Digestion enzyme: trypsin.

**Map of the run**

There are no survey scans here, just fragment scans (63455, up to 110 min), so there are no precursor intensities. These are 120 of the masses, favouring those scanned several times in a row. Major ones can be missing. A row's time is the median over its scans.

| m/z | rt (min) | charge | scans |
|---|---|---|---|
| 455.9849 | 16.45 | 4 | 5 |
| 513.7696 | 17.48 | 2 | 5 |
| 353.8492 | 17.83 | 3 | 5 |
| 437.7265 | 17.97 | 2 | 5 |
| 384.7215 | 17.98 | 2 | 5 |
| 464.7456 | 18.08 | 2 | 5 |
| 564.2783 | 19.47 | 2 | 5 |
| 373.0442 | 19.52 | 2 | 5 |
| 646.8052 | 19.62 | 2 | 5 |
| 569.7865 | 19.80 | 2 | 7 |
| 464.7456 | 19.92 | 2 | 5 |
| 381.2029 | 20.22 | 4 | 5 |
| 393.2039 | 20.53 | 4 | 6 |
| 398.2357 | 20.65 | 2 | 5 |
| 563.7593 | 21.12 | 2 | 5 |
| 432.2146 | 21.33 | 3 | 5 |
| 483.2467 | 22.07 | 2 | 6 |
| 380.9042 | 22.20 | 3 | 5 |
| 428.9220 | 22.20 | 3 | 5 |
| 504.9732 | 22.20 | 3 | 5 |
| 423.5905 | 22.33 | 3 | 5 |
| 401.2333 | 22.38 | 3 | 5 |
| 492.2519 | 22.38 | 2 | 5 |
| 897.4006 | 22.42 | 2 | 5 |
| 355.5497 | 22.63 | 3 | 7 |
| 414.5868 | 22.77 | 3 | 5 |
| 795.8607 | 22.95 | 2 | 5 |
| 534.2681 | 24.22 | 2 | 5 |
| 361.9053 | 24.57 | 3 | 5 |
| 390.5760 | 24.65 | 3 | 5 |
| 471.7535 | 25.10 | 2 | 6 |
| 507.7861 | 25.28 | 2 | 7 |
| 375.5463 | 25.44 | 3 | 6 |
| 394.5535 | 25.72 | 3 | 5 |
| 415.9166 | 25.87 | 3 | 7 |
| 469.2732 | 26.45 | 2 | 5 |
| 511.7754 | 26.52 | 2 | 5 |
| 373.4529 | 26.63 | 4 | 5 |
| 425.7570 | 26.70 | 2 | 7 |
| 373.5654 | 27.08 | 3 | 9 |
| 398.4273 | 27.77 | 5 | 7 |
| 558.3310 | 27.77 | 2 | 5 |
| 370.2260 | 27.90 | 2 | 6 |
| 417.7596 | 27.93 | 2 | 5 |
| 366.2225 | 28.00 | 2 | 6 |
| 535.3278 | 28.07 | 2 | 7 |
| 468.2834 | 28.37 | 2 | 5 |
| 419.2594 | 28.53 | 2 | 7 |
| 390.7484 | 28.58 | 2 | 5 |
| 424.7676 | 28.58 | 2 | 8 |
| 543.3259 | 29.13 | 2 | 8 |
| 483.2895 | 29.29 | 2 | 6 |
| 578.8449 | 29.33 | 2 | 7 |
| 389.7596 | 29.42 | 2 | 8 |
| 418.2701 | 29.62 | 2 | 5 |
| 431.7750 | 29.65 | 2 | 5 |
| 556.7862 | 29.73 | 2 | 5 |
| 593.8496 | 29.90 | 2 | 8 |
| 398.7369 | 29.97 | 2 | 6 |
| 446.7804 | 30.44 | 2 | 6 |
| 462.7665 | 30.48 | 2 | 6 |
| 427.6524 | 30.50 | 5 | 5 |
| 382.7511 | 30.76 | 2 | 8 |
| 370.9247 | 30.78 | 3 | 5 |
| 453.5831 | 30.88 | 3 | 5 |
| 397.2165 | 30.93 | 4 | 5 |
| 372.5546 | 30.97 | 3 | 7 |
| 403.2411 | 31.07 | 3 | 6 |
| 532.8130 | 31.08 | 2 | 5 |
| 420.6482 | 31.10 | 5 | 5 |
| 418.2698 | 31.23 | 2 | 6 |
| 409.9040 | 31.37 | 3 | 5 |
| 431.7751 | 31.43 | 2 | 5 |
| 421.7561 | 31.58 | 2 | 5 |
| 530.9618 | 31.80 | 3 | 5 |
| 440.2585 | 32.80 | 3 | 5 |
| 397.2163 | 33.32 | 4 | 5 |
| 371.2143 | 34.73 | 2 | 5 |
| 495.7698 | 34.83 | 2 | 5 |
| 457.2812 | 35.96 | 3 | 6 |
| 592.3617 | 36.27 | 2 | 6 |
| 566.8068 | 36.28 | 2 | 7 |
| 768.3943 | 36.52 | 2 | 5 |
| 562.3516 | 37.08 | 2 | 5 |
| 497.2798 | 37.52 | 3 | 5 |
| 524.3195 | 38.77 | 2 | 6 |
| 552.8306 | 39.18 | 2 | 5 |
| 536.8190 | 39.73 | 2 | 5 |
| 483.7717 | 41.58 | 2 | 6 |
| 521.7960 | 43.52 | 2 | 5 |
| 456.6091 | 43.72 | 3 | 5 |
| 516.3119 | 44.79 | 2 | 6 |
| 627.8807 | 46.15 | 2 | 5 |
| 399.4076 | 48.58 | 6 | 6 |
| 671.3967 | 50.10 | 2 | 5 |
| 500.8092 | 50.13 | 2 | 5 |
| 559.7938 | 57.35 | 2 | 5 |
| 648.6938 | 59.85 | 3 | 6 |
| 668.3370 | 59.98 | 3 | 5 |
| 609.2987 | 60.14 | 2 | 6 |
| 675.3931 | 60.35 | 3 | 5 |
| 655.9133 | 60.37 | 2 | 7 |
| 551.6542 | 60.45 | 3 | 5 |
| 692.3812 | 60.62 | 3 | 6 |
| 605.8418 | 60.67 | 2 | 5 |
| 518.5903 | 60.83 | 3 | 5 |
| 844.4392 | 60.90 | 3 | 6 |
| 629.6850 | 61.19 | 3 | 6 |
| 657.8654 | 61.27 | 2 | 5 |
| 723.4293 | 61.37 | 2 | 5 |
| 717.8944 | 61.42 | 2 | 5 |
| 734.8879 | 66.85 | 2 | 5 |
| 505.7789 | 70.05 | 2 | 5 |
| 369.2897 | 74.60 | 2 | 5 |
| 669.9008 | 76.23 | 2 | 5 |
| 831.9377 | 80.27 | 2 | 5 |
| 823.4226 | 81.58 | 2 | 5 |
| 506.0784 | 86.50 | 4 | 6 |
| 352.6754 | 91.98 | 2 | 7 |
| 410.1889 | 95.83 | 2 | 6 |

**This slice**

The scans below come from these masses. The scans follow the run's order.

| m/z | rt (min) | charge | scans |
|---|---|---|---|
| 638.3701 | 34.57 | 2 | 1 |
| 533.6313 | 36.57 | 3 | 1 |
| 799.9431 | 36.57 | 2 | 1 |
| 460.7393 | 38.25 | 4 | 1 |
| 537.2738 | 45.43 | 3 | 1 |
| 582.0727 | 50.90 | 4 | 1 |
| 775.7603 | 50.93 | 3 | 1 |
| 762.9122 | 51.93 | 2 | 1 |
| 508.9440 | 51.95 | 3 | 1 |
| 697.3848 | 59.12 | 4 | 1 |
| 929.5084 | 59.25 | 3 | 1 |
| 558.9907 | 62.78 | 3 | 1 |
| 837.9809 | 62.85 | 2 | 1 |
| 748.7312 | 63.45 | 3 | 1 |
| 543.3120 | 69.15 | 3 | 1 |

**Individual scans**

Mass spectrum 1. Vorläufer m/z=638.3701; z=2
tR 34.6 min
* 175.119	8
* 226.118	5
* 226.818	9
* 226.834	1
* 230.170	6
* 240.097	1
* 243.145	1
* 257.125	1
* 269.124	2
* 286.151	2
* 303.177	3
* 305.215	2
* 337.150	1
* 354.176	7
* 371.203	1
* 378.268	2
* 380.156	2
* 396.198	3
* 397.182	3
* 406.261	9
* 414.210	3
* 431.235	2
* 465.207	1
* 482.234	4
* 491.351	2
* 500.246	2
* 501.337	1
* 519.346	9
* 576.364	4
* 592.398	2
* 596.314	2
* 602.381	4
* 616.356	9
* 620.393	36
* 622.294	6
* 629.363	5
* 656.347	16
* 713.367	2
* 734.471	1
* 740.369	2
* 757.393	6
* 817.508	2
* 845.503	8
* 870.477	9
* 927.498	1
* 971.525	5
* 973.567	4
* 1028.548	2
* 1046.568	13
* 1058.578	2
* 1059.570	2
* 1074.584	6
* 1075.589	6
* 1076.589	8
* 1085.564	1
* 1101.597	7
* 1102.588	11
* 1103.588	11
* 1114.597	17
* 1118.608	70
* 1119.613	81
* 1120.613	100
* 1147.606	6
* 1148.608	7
Potential peptides:
  [TMTpro]-TLTPQQQR (prob. 99%)
Fragment matches: [(175.12, "y1"), (303.18, "y2"), (431.24, "y3"), (656.35, "y5"), (757.39, "y6"), (870.48, "y7"), (406.26, "b1"), (519.35, "b2"), (620.39, "b3"), (845.50, "b5"), (973.57, "b6"), (286.15, "y2-17"), (414.21, "y3-17"), (740.37, "y6-17"), (501.34, "b2-18"), (602.38, "b3-18"), (378.27, "a1"), (491.35, "a2"), (592.40, "a3"), (817.51, "a5"), (629.36, "precursor-18^2+"), (354.18, "internal PQQ"), (482.23, "internal PQQQ"), (305.22, "intact tag")]

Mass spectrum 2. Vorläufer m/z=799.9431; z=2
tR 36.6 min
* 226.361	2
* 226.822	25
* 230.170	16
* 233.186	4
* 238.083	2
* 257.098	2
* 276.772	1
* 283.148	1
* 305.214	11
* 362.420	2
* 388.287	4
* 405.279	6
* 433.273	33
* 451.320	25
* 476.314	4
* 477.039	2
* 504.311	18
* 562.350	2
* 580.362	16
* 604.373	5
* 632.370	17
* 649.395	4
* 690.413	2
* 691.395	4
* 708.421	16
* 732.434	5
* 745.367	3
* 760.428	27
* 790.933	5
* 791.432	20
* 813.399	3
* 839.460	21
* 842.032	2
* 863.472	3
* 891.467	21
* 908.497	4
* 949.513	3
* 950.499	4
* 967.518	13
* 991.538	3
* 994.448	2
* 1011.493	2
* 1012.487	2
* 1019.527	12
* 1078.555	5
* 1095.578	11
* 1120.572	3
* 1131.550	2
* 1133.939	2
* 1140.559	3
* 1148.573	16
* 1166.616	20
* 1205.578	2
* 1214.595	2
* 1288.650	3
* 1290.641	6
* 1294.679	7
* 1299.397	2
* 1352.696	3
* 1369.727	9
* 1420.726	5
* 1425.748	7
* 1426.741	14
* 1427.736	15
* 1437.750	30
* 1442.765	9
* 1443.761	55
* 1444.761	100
Potential peptides:
  [TMTpro]-QAQQMQEK[TMTpro] (prob. 99%)
Fragment matches: [(451.32, "y1"), (580.36, "y2"), (708.42, "y3"), (839.46, "y4"), (967.52, "y5"), (1095.58, "y6"), (1166.62, "y7"), (433.27, "b1"), (504.31, "b2"), (632.37, "b3"), (760.43, "b4"), (891.47, "b5"), (1019.53, "b6"), (1148.57, "b7"), (562.35, "y2-18"), (690.41, "y3-18"), (691.40, "y3-17"), (949.51, "y5-18"), (950.50, "y5-17"), (1078.56, "y6-17"), (1131.55, "b7-17"), (405.28, "a1"), (476.31, "a2"), (604.37, "a3"), (732.43, "a4"), (863.47, "a5"), (991.54, "a6"), (1120.57, "a7"), (790.93, "precursor-18^2+"), (791.43, "precursor-17^2+"), (305.21, "intact tag")]

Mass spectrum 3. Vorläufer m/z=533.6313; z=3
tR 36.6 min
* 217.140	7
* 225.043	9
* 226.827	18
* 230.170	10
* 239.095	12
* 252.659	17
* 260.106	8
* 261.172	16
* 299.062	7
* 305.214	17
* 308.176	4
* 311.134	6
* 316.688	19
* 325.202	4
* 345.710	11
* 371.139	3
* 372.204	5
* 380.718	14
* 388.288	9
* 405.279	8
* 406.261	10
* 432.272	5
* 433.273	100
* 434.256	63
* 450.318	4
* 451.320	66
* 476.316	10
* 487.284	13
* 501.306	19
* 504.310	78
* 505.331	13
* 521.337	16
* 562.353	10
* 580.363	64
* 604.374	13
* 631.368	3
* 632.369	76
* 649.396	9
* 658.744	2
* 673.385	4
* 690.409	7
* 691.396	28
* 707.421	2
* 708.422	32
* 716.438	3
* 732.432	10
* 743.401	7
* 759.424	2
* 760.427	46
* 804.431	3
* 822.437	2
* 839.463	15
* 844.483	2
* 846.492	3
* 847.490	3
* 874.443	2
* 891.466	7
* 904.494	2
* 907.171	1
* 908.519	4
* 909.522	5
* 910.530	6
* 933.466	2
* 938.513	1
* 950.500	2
The same neutral mass as scan 2, in a different charge state and at about the same time. Shared peaks include that scan's b2, b3, b4, b5, y1, y2, y3 and y4.
Potential peptides:
  [TMTpro]-QAQQMQEK[TMTpro] (prob. 99%)
Fragment matches: [(451.32, "y1"), (580.36, "y2"), (708.42, "y3"), (839.46, "y4"), (433.27, "b1"), (504.31, "b2"), (632.37, "b3"), (760.43, "b4"), (891.47, "b5"), (562.35, "y2-18"), (690.41, "y3-18"), (691.40, "y3-17"), (345.71, "y3-18^2+"), (822.44, "y4-17"), (950.50, "y5-17"), (487.28, "b2-17"), (743.40, "b4-17"), (874.44, "b5-17"), (405.28, "a1"), (476.32, "a2"), (604.37, "a3"), (732.43, "a4"), (260.11, "internal QM"), (305.21, "intact tag")]

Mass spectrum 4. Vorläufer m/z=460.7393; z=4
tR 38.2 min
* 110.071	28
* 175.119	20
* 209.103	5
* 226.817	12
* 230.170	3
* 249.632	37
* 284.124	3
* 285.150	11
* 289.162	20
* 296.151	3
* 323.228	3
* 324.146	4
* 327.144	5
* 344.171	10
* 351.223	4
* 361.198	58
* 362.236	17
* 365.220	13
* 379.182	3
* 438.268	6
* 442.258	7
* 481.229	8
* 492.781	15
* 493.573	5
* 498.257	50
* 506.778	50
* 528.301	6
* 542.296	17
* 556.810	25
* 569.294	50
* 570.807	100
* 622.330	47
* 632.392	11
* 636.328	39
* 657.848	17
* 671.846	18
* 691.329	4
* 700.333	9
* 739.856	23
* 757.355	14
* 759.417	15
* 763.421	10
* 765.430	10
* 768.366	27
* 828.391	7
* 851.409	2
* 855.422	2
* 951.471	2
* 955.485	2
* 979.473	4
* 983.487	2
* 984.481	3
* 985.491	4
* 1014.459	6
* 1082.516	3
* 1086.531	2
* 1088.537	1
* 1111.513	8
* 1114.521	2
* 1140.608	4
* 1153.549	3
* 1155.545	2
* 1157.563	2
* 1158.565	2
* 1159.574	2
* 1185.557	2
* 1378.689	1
Potential peptides:
  [TMTpro]-GPNRPGEAGMAHWR (prob. 99%)
Fragment matches: [(175.12, "y1"), (361.20, "y2"), (498.26, "y3"), (249.63, "y3^2+"), (569.29, "y4"), (285.15, "y4^2+"), (700.33, "y5"), (757.36, "y6"), (379.18, "y6^2+"), (828.39, "y7"), (1014.46, "y9"), (1111.51, "y10"), (691.33, "y12^2+"), (739.86, "y13^2+"), (493.57, "y13^3+"), (362.24, "b1"), (365.22, "b4^2+"), (442.26, "b6^2+"), (506.78, "b7^2+"), (542.30, "b8^2+"), (1140.61, "b9"), (570.81, "b9^2+"), (636.33, "b10^2+"), (671.85, "b11^2+"), (344.17, "y2-17"), (481.23, "y3-17"), (209.10, "internal AH"), (284.12, "internal PGE"), (296.15, "internal HW-28"), (324.15, "internal HW"), (110.07, "immonium H")]

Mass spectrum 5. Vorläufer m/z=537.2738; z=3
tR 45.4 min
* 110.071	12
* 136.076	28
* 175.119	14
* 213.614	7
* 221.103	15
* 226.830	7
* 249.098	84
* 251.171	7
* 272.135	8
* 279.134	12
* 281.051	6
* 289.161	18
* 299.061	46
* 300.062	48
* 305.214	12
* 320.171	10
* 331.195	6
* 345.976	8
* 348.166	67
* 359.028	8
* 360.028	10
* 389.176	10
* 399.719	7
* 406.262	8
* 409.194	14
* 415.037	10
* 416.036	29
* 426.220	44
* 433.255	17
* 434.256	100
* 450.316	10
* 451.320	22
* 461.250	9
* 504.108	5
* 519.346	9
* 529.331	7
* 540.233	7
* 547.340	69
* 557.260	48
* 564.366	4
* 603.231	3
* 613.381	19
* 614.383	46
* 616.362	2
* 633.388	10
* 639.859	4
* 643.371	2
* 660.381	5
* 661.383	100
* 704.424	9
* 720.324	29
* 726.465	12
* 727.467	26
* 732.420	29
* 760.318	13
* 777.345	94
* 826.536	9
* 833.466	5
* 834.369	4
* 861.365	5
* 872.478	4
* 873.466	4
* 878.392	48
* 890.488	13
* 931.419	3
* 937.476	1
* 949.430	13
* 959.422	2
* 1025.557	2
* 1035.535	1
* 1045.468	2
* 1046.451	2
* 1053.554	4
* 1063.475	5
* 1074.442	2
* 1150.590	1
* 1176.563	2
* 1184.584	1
Potential peptides:
  [TMTpro]-ELNATGYMHNR (prob. 99%)
Fragment matches: [(175.12, "y1"), (289.16, "y2"), (426.22, "y3"), (213.61, "y3^2+"), (557.26, "y4"), (279.13, "y4^2+"), (720.32, "y5"), (777.35, "y6"), (389.18, "y6^2+"), (878.39, "y7"), (949.43, "y8"), (1063.48, "y9"), (1176.56, "y10"), (434.26, "b1"), (547.34, "b2"), (661.38, "b3"), (732.42, "b4"), (833.47, "b5"), (890.49, "b6"), (1053.55, "b7"), (1184.58, "b8"), (272.14, "y2-17"), (409.19, "y3-17"), (540.23, "y4-17"), (760.32, "y6-17"), (861.37, "y7-17"), (931.42, "y8-18"), (1045.47, "y9-18"), (1046.45, "y9-17"), (529.33, "b2-18"), (643.37, "b3-18"), (872.48, "b6-18"), (873.47, "b6-17"), (1035.54, "b7-18"), (406.26, "a1"), (519.35, "a2"), (633.39, "a3"), (704.42, "a4"), (1025.56, "a7"), (110.07, "immonium H"), (136.08, "immonium Y"), (305.21, "intact tag")]

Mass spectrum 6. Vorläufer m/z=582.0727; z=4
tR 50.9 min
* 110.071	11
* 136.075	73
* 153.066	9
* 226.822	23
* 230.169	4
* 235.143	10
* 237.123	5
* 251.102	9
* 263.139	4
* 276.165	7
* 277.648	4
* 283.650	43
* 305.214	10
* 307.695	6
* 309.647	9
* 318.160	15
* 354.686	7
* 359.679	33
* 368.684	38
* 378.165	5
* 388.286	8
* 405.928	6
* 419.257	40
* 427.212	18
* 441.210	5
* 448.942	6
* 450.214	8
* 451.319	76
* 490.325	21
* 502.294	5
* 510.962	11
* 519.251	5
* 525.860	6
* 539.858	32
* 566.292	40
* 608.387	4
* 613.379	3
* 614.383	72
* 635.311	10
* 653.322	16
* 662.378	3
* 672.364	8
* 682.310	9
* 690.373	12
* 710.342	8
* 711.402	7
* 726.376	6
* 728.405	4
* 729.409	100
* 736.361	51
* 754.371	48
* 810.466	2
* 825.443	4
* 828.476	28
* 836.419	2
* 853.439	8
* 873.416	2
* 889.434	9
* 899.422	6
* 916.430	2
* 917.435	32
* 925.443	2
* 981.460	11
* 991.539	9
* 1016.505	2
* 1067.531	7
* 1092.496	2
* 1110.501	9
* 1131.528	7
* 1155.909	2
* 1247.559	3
Potential peptides:
  [TMTpro]-ELK[TMTpro]VHEGELYNETR (prob. 99%)
Fragment matches: [(276.17, "y2"), (519.25, "y4"), (682.31, "y5"), (981.46, "y8"), (1110.50, "y9"), (1247.56, "y10"), (490.33, "b3^2+"), (539.86, "b4^2+"), (608.39, "b5^2+"), (405.93, "b5^3+"), (448.94, "b6^3+"), (510.96, "b8^3+"), (1092.50, "y9-18"), (110.07, "immonium H"), (136.08, "immonium Y"), (305.21, "intact tag")]
Apparently also in the isolation window: [TMTpro]-NM[Oxidation]STYVDYK[TMTpro] [z=3] - y1 451.32, b2 566.29, y2 614.38, b3 653.32, y3 729.41, b4 754.37, y4 828.48, b5 917.44, y5 991.54, b6 1016.51, b7 1131.53

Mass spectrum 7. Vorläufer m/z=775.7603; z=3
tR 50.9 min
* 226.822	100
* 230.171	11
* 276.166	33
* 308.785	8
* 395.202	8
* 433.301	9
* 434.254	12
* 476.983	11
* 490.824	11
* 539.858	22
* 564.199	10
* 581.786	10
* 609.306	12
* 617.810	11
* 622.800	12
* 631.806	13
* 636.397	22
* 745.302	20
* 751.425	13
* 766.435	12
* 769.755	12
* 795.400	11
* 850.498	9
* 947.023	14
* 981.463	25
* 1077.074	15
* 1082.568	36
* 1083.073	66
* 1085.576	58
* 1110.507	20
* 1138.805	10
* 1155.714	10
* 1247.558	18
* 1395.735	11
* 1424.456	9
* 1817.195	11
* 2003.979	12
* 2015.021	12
The same neutral mass as scan 6, in a different charge state and at about the same time. Recurring here: that scan's b4^2+, y2, y8, y9 and y10.
Potential peptides:
  [TMTpro]-ELK[TMTpro]VHEGELYNETR (prob. 90%)
Fragment matches: [(276.17, "y2"), (795.40, "y6"), (981.46, "y8"), (1110.51, "y9"), (1247.56, "y10"), (434.25, "b1"), (539.86, "b4^2+"), (769.76, "precursor-18^3+")]

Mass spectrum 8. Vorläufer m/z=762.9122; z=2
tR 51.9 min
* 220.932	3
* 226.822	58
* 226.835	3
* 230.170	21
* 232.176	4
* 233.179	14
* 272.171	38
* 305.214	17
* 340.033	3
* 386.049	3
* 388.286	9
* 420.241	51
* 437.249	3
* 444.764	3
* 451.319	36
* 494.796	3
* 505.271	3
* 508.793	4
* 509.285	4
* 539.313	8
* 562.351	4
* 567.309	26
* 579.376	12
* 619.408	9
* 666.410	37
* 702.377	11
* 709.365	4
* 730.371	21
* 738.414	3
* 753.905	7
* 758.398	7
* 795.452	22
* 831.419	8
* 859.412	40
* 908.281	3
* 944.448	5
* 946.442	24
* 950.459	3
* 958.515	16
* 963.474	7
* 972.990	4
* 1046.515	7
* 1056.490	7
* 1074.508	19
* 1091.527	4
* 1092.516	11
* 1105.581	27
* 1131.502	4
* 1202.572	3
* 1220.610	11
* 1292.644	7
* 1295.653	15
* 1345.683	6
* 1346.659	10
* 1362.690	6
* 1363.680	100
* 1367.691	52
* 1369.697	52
Potential peptides:
  [TMTpro]-DFYESQK[TMTpro] (prob. 99%)
Fragment matches: [(451.32, "y1"), (579.38, "y2"), (666.41, "y3"), (795.45, "y4"), (958.52, "y5"), (1105.58, "y6"), (420.24, "b1"), (567.31, "b2"), (730.37, "b3"), (859.41, "b4"), (946.44, "b5"), (1074.51, "b6"), (562.35, "y2-17"), (1056.49, "b6-18"), (539.31, "a2"), (702.38, "a3"), (831.42, "a4"), (1046.52, "a6"), (753.91, "precursor-18^2+"), (305.21, "intact tag")]

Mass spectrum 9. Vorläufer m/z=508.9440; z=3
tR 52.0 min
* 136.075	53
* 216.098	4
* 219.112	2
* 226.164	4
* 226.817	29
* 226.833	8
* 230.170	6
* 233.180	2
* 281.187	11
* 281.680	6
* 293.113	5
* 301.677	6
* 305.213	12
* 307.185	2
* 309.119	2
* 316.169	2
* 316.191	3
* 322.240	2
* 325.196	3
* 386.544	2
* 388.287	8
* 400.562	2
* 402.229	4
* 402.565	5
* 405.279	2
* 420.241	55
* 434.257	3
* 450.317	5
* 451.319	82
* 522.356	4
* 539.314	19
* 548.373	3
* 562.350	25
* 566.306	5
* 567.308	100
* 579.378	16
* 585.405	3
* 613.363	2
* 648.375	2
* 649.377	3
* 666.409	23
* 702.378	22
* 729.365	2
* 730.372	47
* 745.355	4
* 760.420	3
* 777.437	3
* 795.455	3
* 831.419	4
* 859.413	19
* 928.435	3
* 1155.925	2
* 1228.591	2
The same neutral mass as scan 8, in a different charge state and at about the same time. Recurring here: scan 8's b1, b2, b3, b4, y1, y2, y3 and y4.
Potential peptides:
  [TMTpro]-DFYESQK[TMTpro] (prob. 99%)
Fragment matches: [(451.32, "y1"), (226.16, "y1^2+"), (579.38, "y2"), (666.41, "y3"), (795.46, "y4"), (420.24, "b1"), (567.31, "b2"), (730.37, "b3"), (859.41, "b4"), (562.35, "y2-17"), (281.68, "y2-17^2+"), (649.38, "y3-17"), (325.20, "y3-17^2+"), (777.44, "y4-18"), (928.44, "b5-18"), (539.31, "a2"), (702.38, "a3"), (831.42, "a4"), (216.10, "internal SQ"), (293.11, "internal YE"), (136.08, "immonium Y"), (305.21, "intact tag")]

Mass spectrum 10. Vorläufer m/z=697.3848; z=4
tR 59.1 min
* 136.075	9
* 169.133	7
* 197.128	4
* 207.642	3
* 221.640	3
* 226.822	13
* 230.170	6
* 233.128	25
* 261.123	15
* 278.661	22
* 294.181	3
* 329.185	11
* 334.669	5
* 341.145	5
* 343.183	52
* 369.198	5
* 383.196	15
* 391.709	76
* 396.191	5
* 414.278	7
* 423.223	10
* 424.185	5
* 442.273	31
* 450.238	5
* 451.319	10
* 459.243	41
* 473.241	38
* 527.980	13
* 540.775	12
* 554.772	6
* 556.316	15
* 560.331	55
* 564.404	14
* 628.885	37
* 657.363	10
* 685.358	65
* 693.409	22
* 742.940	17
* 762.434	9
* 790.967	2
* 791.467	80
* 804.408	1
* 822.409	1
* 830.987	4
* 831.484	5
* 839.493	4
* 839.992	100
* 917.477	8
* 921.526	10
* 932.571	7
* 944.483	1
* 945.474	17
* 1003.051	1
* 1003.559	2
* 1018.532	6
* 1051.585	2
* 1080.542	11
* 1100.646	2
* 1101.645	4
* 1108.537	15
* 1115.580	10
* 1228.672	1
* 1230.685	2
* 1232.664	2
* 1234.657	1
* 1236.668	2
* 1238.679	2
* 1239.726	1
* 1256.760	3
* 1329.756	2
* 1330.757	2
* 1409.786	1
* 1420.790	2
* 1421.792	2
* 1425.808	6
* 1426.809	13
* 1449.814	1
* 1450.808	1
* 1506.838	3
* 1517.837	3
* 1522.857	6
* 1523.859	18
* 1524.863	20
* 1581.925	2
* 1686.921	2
Potential peptides:
  [TMTpro]-HNEPYYPPVEPARPVGDLK[TMTpro] (prob. 99%)
Fragment matches: [(451.32, "y1"), (564.40, "y2"), (932.57, "y6"), (1256.76, "y9"), (628.89, "y9^2+"), (693.41, "y10^2+"), (742.94, "y11^2+"), (1581.93, "y12"), (791.47, "y12^2+"), (527.98, "y12^3+"), (839.99, "y13^2+"), (560.33, "y13^3+"), (921.53, "y14^2+"), (1003.05, "y15^2+"), (1051.59, "y16^2+"), (442.27, "b1"), (221.64, "b1^2+"), (556.32, "b2"), (278.66, "b2^2+"), (685.36, "b3"), (343.18, "b3^2+"), (391.71, "b4^2+"), (945.47, "b5"), (473.24, "b5^2+"), (1108.54, "b6"), (554.77, "b6^2+"), (1239.73, "y9-17"), (830.99, "y13-18^2+"), (831.48, "y13-17^2+"), (334.67, "b3-17^2+"), (383.20, "b4-17^2+"), (414.28, "a1"), (657.36, "a3"), (917.48, "a5"), (1080.54, "a6"), (169.13, "internal PV-28"), (197.13, "internal PV"), (233.13, "internal PY-28"), (261.12, "internal PY"), (294.18, "internal PPV"), (341.15, "internal NEP"), (423.22, "internal PPVE"), (424.19, "internal PYY"), (136.08, "immonium Y"), (1003.56, "y15^2+ isotope")]

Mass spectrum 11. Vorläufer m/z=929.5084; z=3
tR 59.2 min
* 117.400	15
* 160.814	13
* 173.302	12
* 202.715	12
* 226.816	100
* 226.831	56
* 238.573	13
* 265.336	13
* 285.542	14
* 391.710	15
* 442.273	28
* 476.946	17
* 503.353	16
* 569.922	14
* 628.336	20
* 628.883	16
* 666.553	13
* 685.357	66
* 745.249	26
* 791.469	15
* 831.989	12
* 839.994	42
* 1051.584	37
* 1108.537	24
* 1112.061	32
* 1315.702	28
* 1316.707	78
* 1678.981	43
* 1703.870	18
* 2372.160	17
The same neutral mass as scan 10, in a different charge state and at about the same time. The peaks in common include that scan's b1, b3, b4^2+, b6, y9^2+, y12^2+, y13^2+ and y16^2+.
Potential peptides:
  [TMTpro]-HNEPYYPPVEPARPVGDLK[TMTpro] (prob. 90%)
Fragment matches: [(628.88, "y9^2+"), (791.47, "y12^2+"), (1678.98, "y13"), (839.99, "y13^2+"), (1051.58, "y16^2+"), (442.27, "b1"), (685.36, "b3"), (391.71, "b4^2+"), (1108.54, "b6"), (1112.06, "b17^2+")]

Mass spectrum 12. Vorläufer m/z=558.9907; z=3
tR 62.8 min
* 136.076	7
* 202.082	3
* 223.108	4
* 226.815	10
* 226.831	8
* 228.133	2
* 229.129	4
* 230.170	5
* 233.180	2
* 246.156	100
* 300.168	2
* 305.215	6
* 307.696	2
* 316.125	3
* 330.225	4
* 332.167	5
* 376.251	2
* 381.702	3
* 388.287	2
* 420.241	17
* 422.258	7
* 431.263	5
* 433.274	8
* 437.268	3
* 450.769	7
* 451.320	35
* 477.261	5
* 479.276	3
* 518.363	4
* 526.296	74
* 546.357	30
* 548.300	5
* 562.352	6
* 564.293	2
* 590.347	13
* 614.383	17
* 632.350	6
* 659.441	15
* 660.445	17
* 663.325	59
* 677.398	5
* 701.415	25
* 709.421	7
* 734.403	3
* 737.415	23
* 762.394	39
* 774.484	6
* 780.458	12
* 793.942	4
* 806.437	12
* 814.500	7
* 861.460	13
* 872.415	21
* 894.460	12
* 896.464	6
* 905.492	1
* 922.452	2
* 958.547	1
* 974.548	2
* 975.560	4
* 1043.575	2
Potential peptides:
  [TMTpro]-DQDVVLSYK[TMTpro] (prob. 99%)
Fragment matches: [(451.32, "y1"), (614.38, "y2"), (307.70, "y2^2+"), (701.42, "y3"), (814.50, "y4"), (420.24, "b1"), (548.30, "b2"), (663.33, "b3"), (762.39, "b4"), (861.46, "b5"), (974.55, "b6"), (1043.58, "b7-18"), (734.40, "a4"), (136.08, "immonium Y"), (305.22, "intact tag")]

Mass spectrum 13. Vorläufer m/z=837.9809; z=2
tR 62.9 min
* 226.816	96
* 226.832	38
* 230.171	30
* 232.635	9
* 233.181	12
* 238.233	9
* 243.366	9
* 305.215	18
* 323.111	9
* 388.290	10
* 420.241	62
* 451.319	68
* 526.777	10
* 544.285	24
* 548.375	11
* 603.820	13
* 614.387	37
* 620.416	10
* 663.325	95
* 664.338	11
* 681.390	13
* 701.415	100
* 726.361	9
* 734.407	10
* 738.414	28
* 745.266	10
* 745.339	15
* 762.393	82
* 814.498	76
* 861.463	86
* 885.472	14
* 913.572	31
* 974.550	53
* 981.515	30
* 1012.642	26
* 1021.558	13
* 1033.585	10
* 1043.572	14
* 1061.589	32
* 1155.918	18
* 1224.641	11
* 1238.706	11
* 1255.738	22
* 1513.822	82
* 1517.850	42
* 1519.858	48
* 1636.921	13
The same neutral mass as scan 12, in a different charge state and at about the same time. The peaks in common include that scan's b3, b4, b5, b6, y1, y2, y3 and y4.
Potential peptides:
  [TMTpro]-DQDVVLSYK[TMTpro] (prob. 99%)
Fragment matches: [(451.32, "y1"), (614.39, "y2"), (701.42, "y3"), (814.50, "y4"), (913.57, "y5"), (1012.64, "y6"), (1255.74, "y8"), (420.24, "b1"), (663.33, "b3"), (762.39, "b4"), (861.46, "b5"), (974.55, "b6"), (1061.59, "b7"), (1224.64, "b8"), (1238.71, "y8-17"), (1043.57, "b7-18"), (1033.59, "a7"), (305.22, "intact tag")]

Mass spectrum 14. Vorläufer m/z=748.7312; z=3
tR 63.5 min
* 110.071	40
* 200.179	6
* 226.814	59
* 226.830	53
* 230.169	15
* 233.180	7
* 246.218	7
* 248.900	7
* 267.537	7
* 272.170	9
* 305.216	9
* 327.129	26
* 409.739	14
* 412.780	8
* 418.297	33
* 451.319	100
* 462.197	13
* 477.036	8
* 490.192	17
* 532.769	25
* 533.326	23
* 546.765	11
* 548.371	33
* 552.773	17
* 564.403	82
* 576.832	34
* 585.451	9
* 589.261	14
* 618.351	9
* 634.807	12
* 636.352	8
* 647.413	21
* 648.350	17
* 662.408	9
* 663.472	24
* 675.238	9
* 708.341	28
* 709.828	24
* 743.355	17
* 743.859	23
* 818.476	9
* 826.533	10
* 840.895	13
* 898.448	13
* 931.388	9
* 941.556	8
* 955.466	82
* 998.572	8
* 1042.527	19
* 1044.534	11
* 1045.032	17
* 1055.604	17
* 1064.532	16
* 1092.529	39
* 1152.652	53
Potential peptides:
  [TMTpro]-IN[Deamidated]DSYGHPGGDYVLK[TMTpro] (prob. 99%)
Fragment matches: [(451.32, "y1"), (564.40, "y2"), (663.47, "y3"), (826.53, "y4"), (941.56, "y5"), (998.57, "y6"), (1055.60, "y7"), (1152.65, "y8"), (576.83, "y8^2+"), (418.30, "b1"), (533.33, "b2"), (648.35, "b3"), (898.45, "b5"), (955.47, "b6"), (1092.53, "b7"), (546.77, "b7^2+"), (709.83, "b11^2+"), (840.90, "b13^2+"), (636.35, "y9-18^2+"), (1064.53, "a7"), (327.13, "internal PGGD"), (490.19, "internal PGGDY"), (589.26, "internal PGGDYV"), (110.07, "immonium H"), (305.22, "intact tag")]

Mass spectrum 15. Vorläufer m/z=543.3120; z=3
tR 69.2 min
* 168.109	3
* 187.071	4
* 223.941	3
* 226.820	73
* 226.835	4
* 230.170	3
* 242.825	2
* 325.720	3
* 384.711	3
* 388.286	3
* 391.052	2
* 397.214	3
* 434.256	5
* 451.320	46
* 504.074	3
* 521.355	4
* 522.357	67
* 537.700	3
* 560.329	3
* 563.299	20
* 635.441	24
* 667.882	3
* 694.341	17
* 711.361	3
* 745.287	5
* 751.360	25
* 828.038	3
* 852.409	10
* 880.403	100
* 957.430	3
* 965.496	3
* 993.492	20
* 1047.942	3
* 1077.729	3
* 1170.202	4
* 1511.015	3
Potential peptides:
  [TMTpro]-EEMGEILAK[TMTpro] (prob. 99%)
Fragment matches: [(451.32, "y1"), (522.36, "y2"), (635.44, "y3"), (434.26, "b1"), (563.30, "b2"), (694.34, "b3"), (751.36, "b4"), (880.40, "b5"), (993.49, "b6"), (852.41, "a5"), (965.50, "a6"), (187.07, "internal GE")]

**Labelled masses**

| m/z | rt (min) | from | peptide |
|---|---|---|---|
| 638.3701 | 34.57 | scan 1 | [TMTpro]-TLTPQQQR |
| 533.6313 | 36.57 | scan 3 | [TMTpro]-QAQQMQEK[TMTpro] |
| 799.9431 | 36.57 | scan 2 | [TMTpro]-QAQQMQEK[TMTpro] |
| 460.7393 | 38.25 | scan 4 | [TMTpro]-GPNRPGEAGMAHWR |
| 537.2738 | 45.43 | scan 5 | [TMTpro]-ELNATGYMHNR |
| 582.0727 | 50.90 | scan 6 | [TMTpro]-ELK[TMTpro]VHEGELYNETR |
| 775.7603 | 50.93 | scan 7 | [TMTpro]-ELK[TMTpro]VHEGELYNETR |
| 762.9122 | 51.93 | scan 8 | [TMTpro]-DFYESQK[TMTpro] |
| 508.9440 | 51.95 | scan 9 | [TMTpro]-DFYESQK[TMTpro] |
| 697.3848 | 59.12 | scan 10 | [TMTpro]-HNEPYYPPVEPARPVGDLK[TMTpro] |
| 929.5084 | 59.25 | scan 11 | [TMTpro]-HNEPYYPPVEPARPVGDLK[TMTpro] |
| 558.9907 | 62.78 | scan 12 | [TMTpro]-DQDVVLSYK[TMTpro] |
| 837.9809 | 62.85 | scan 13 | [TMTpro]-DQDVVLSYK[TMTpro] |
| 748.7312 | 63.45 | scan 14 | [TMTpro]-IN[Deamidated]DSYGHPGGDYVLK[TMTpro] |
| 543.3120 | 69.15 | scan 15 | [TMTpro]-EEMGEILAK[TMTpro] |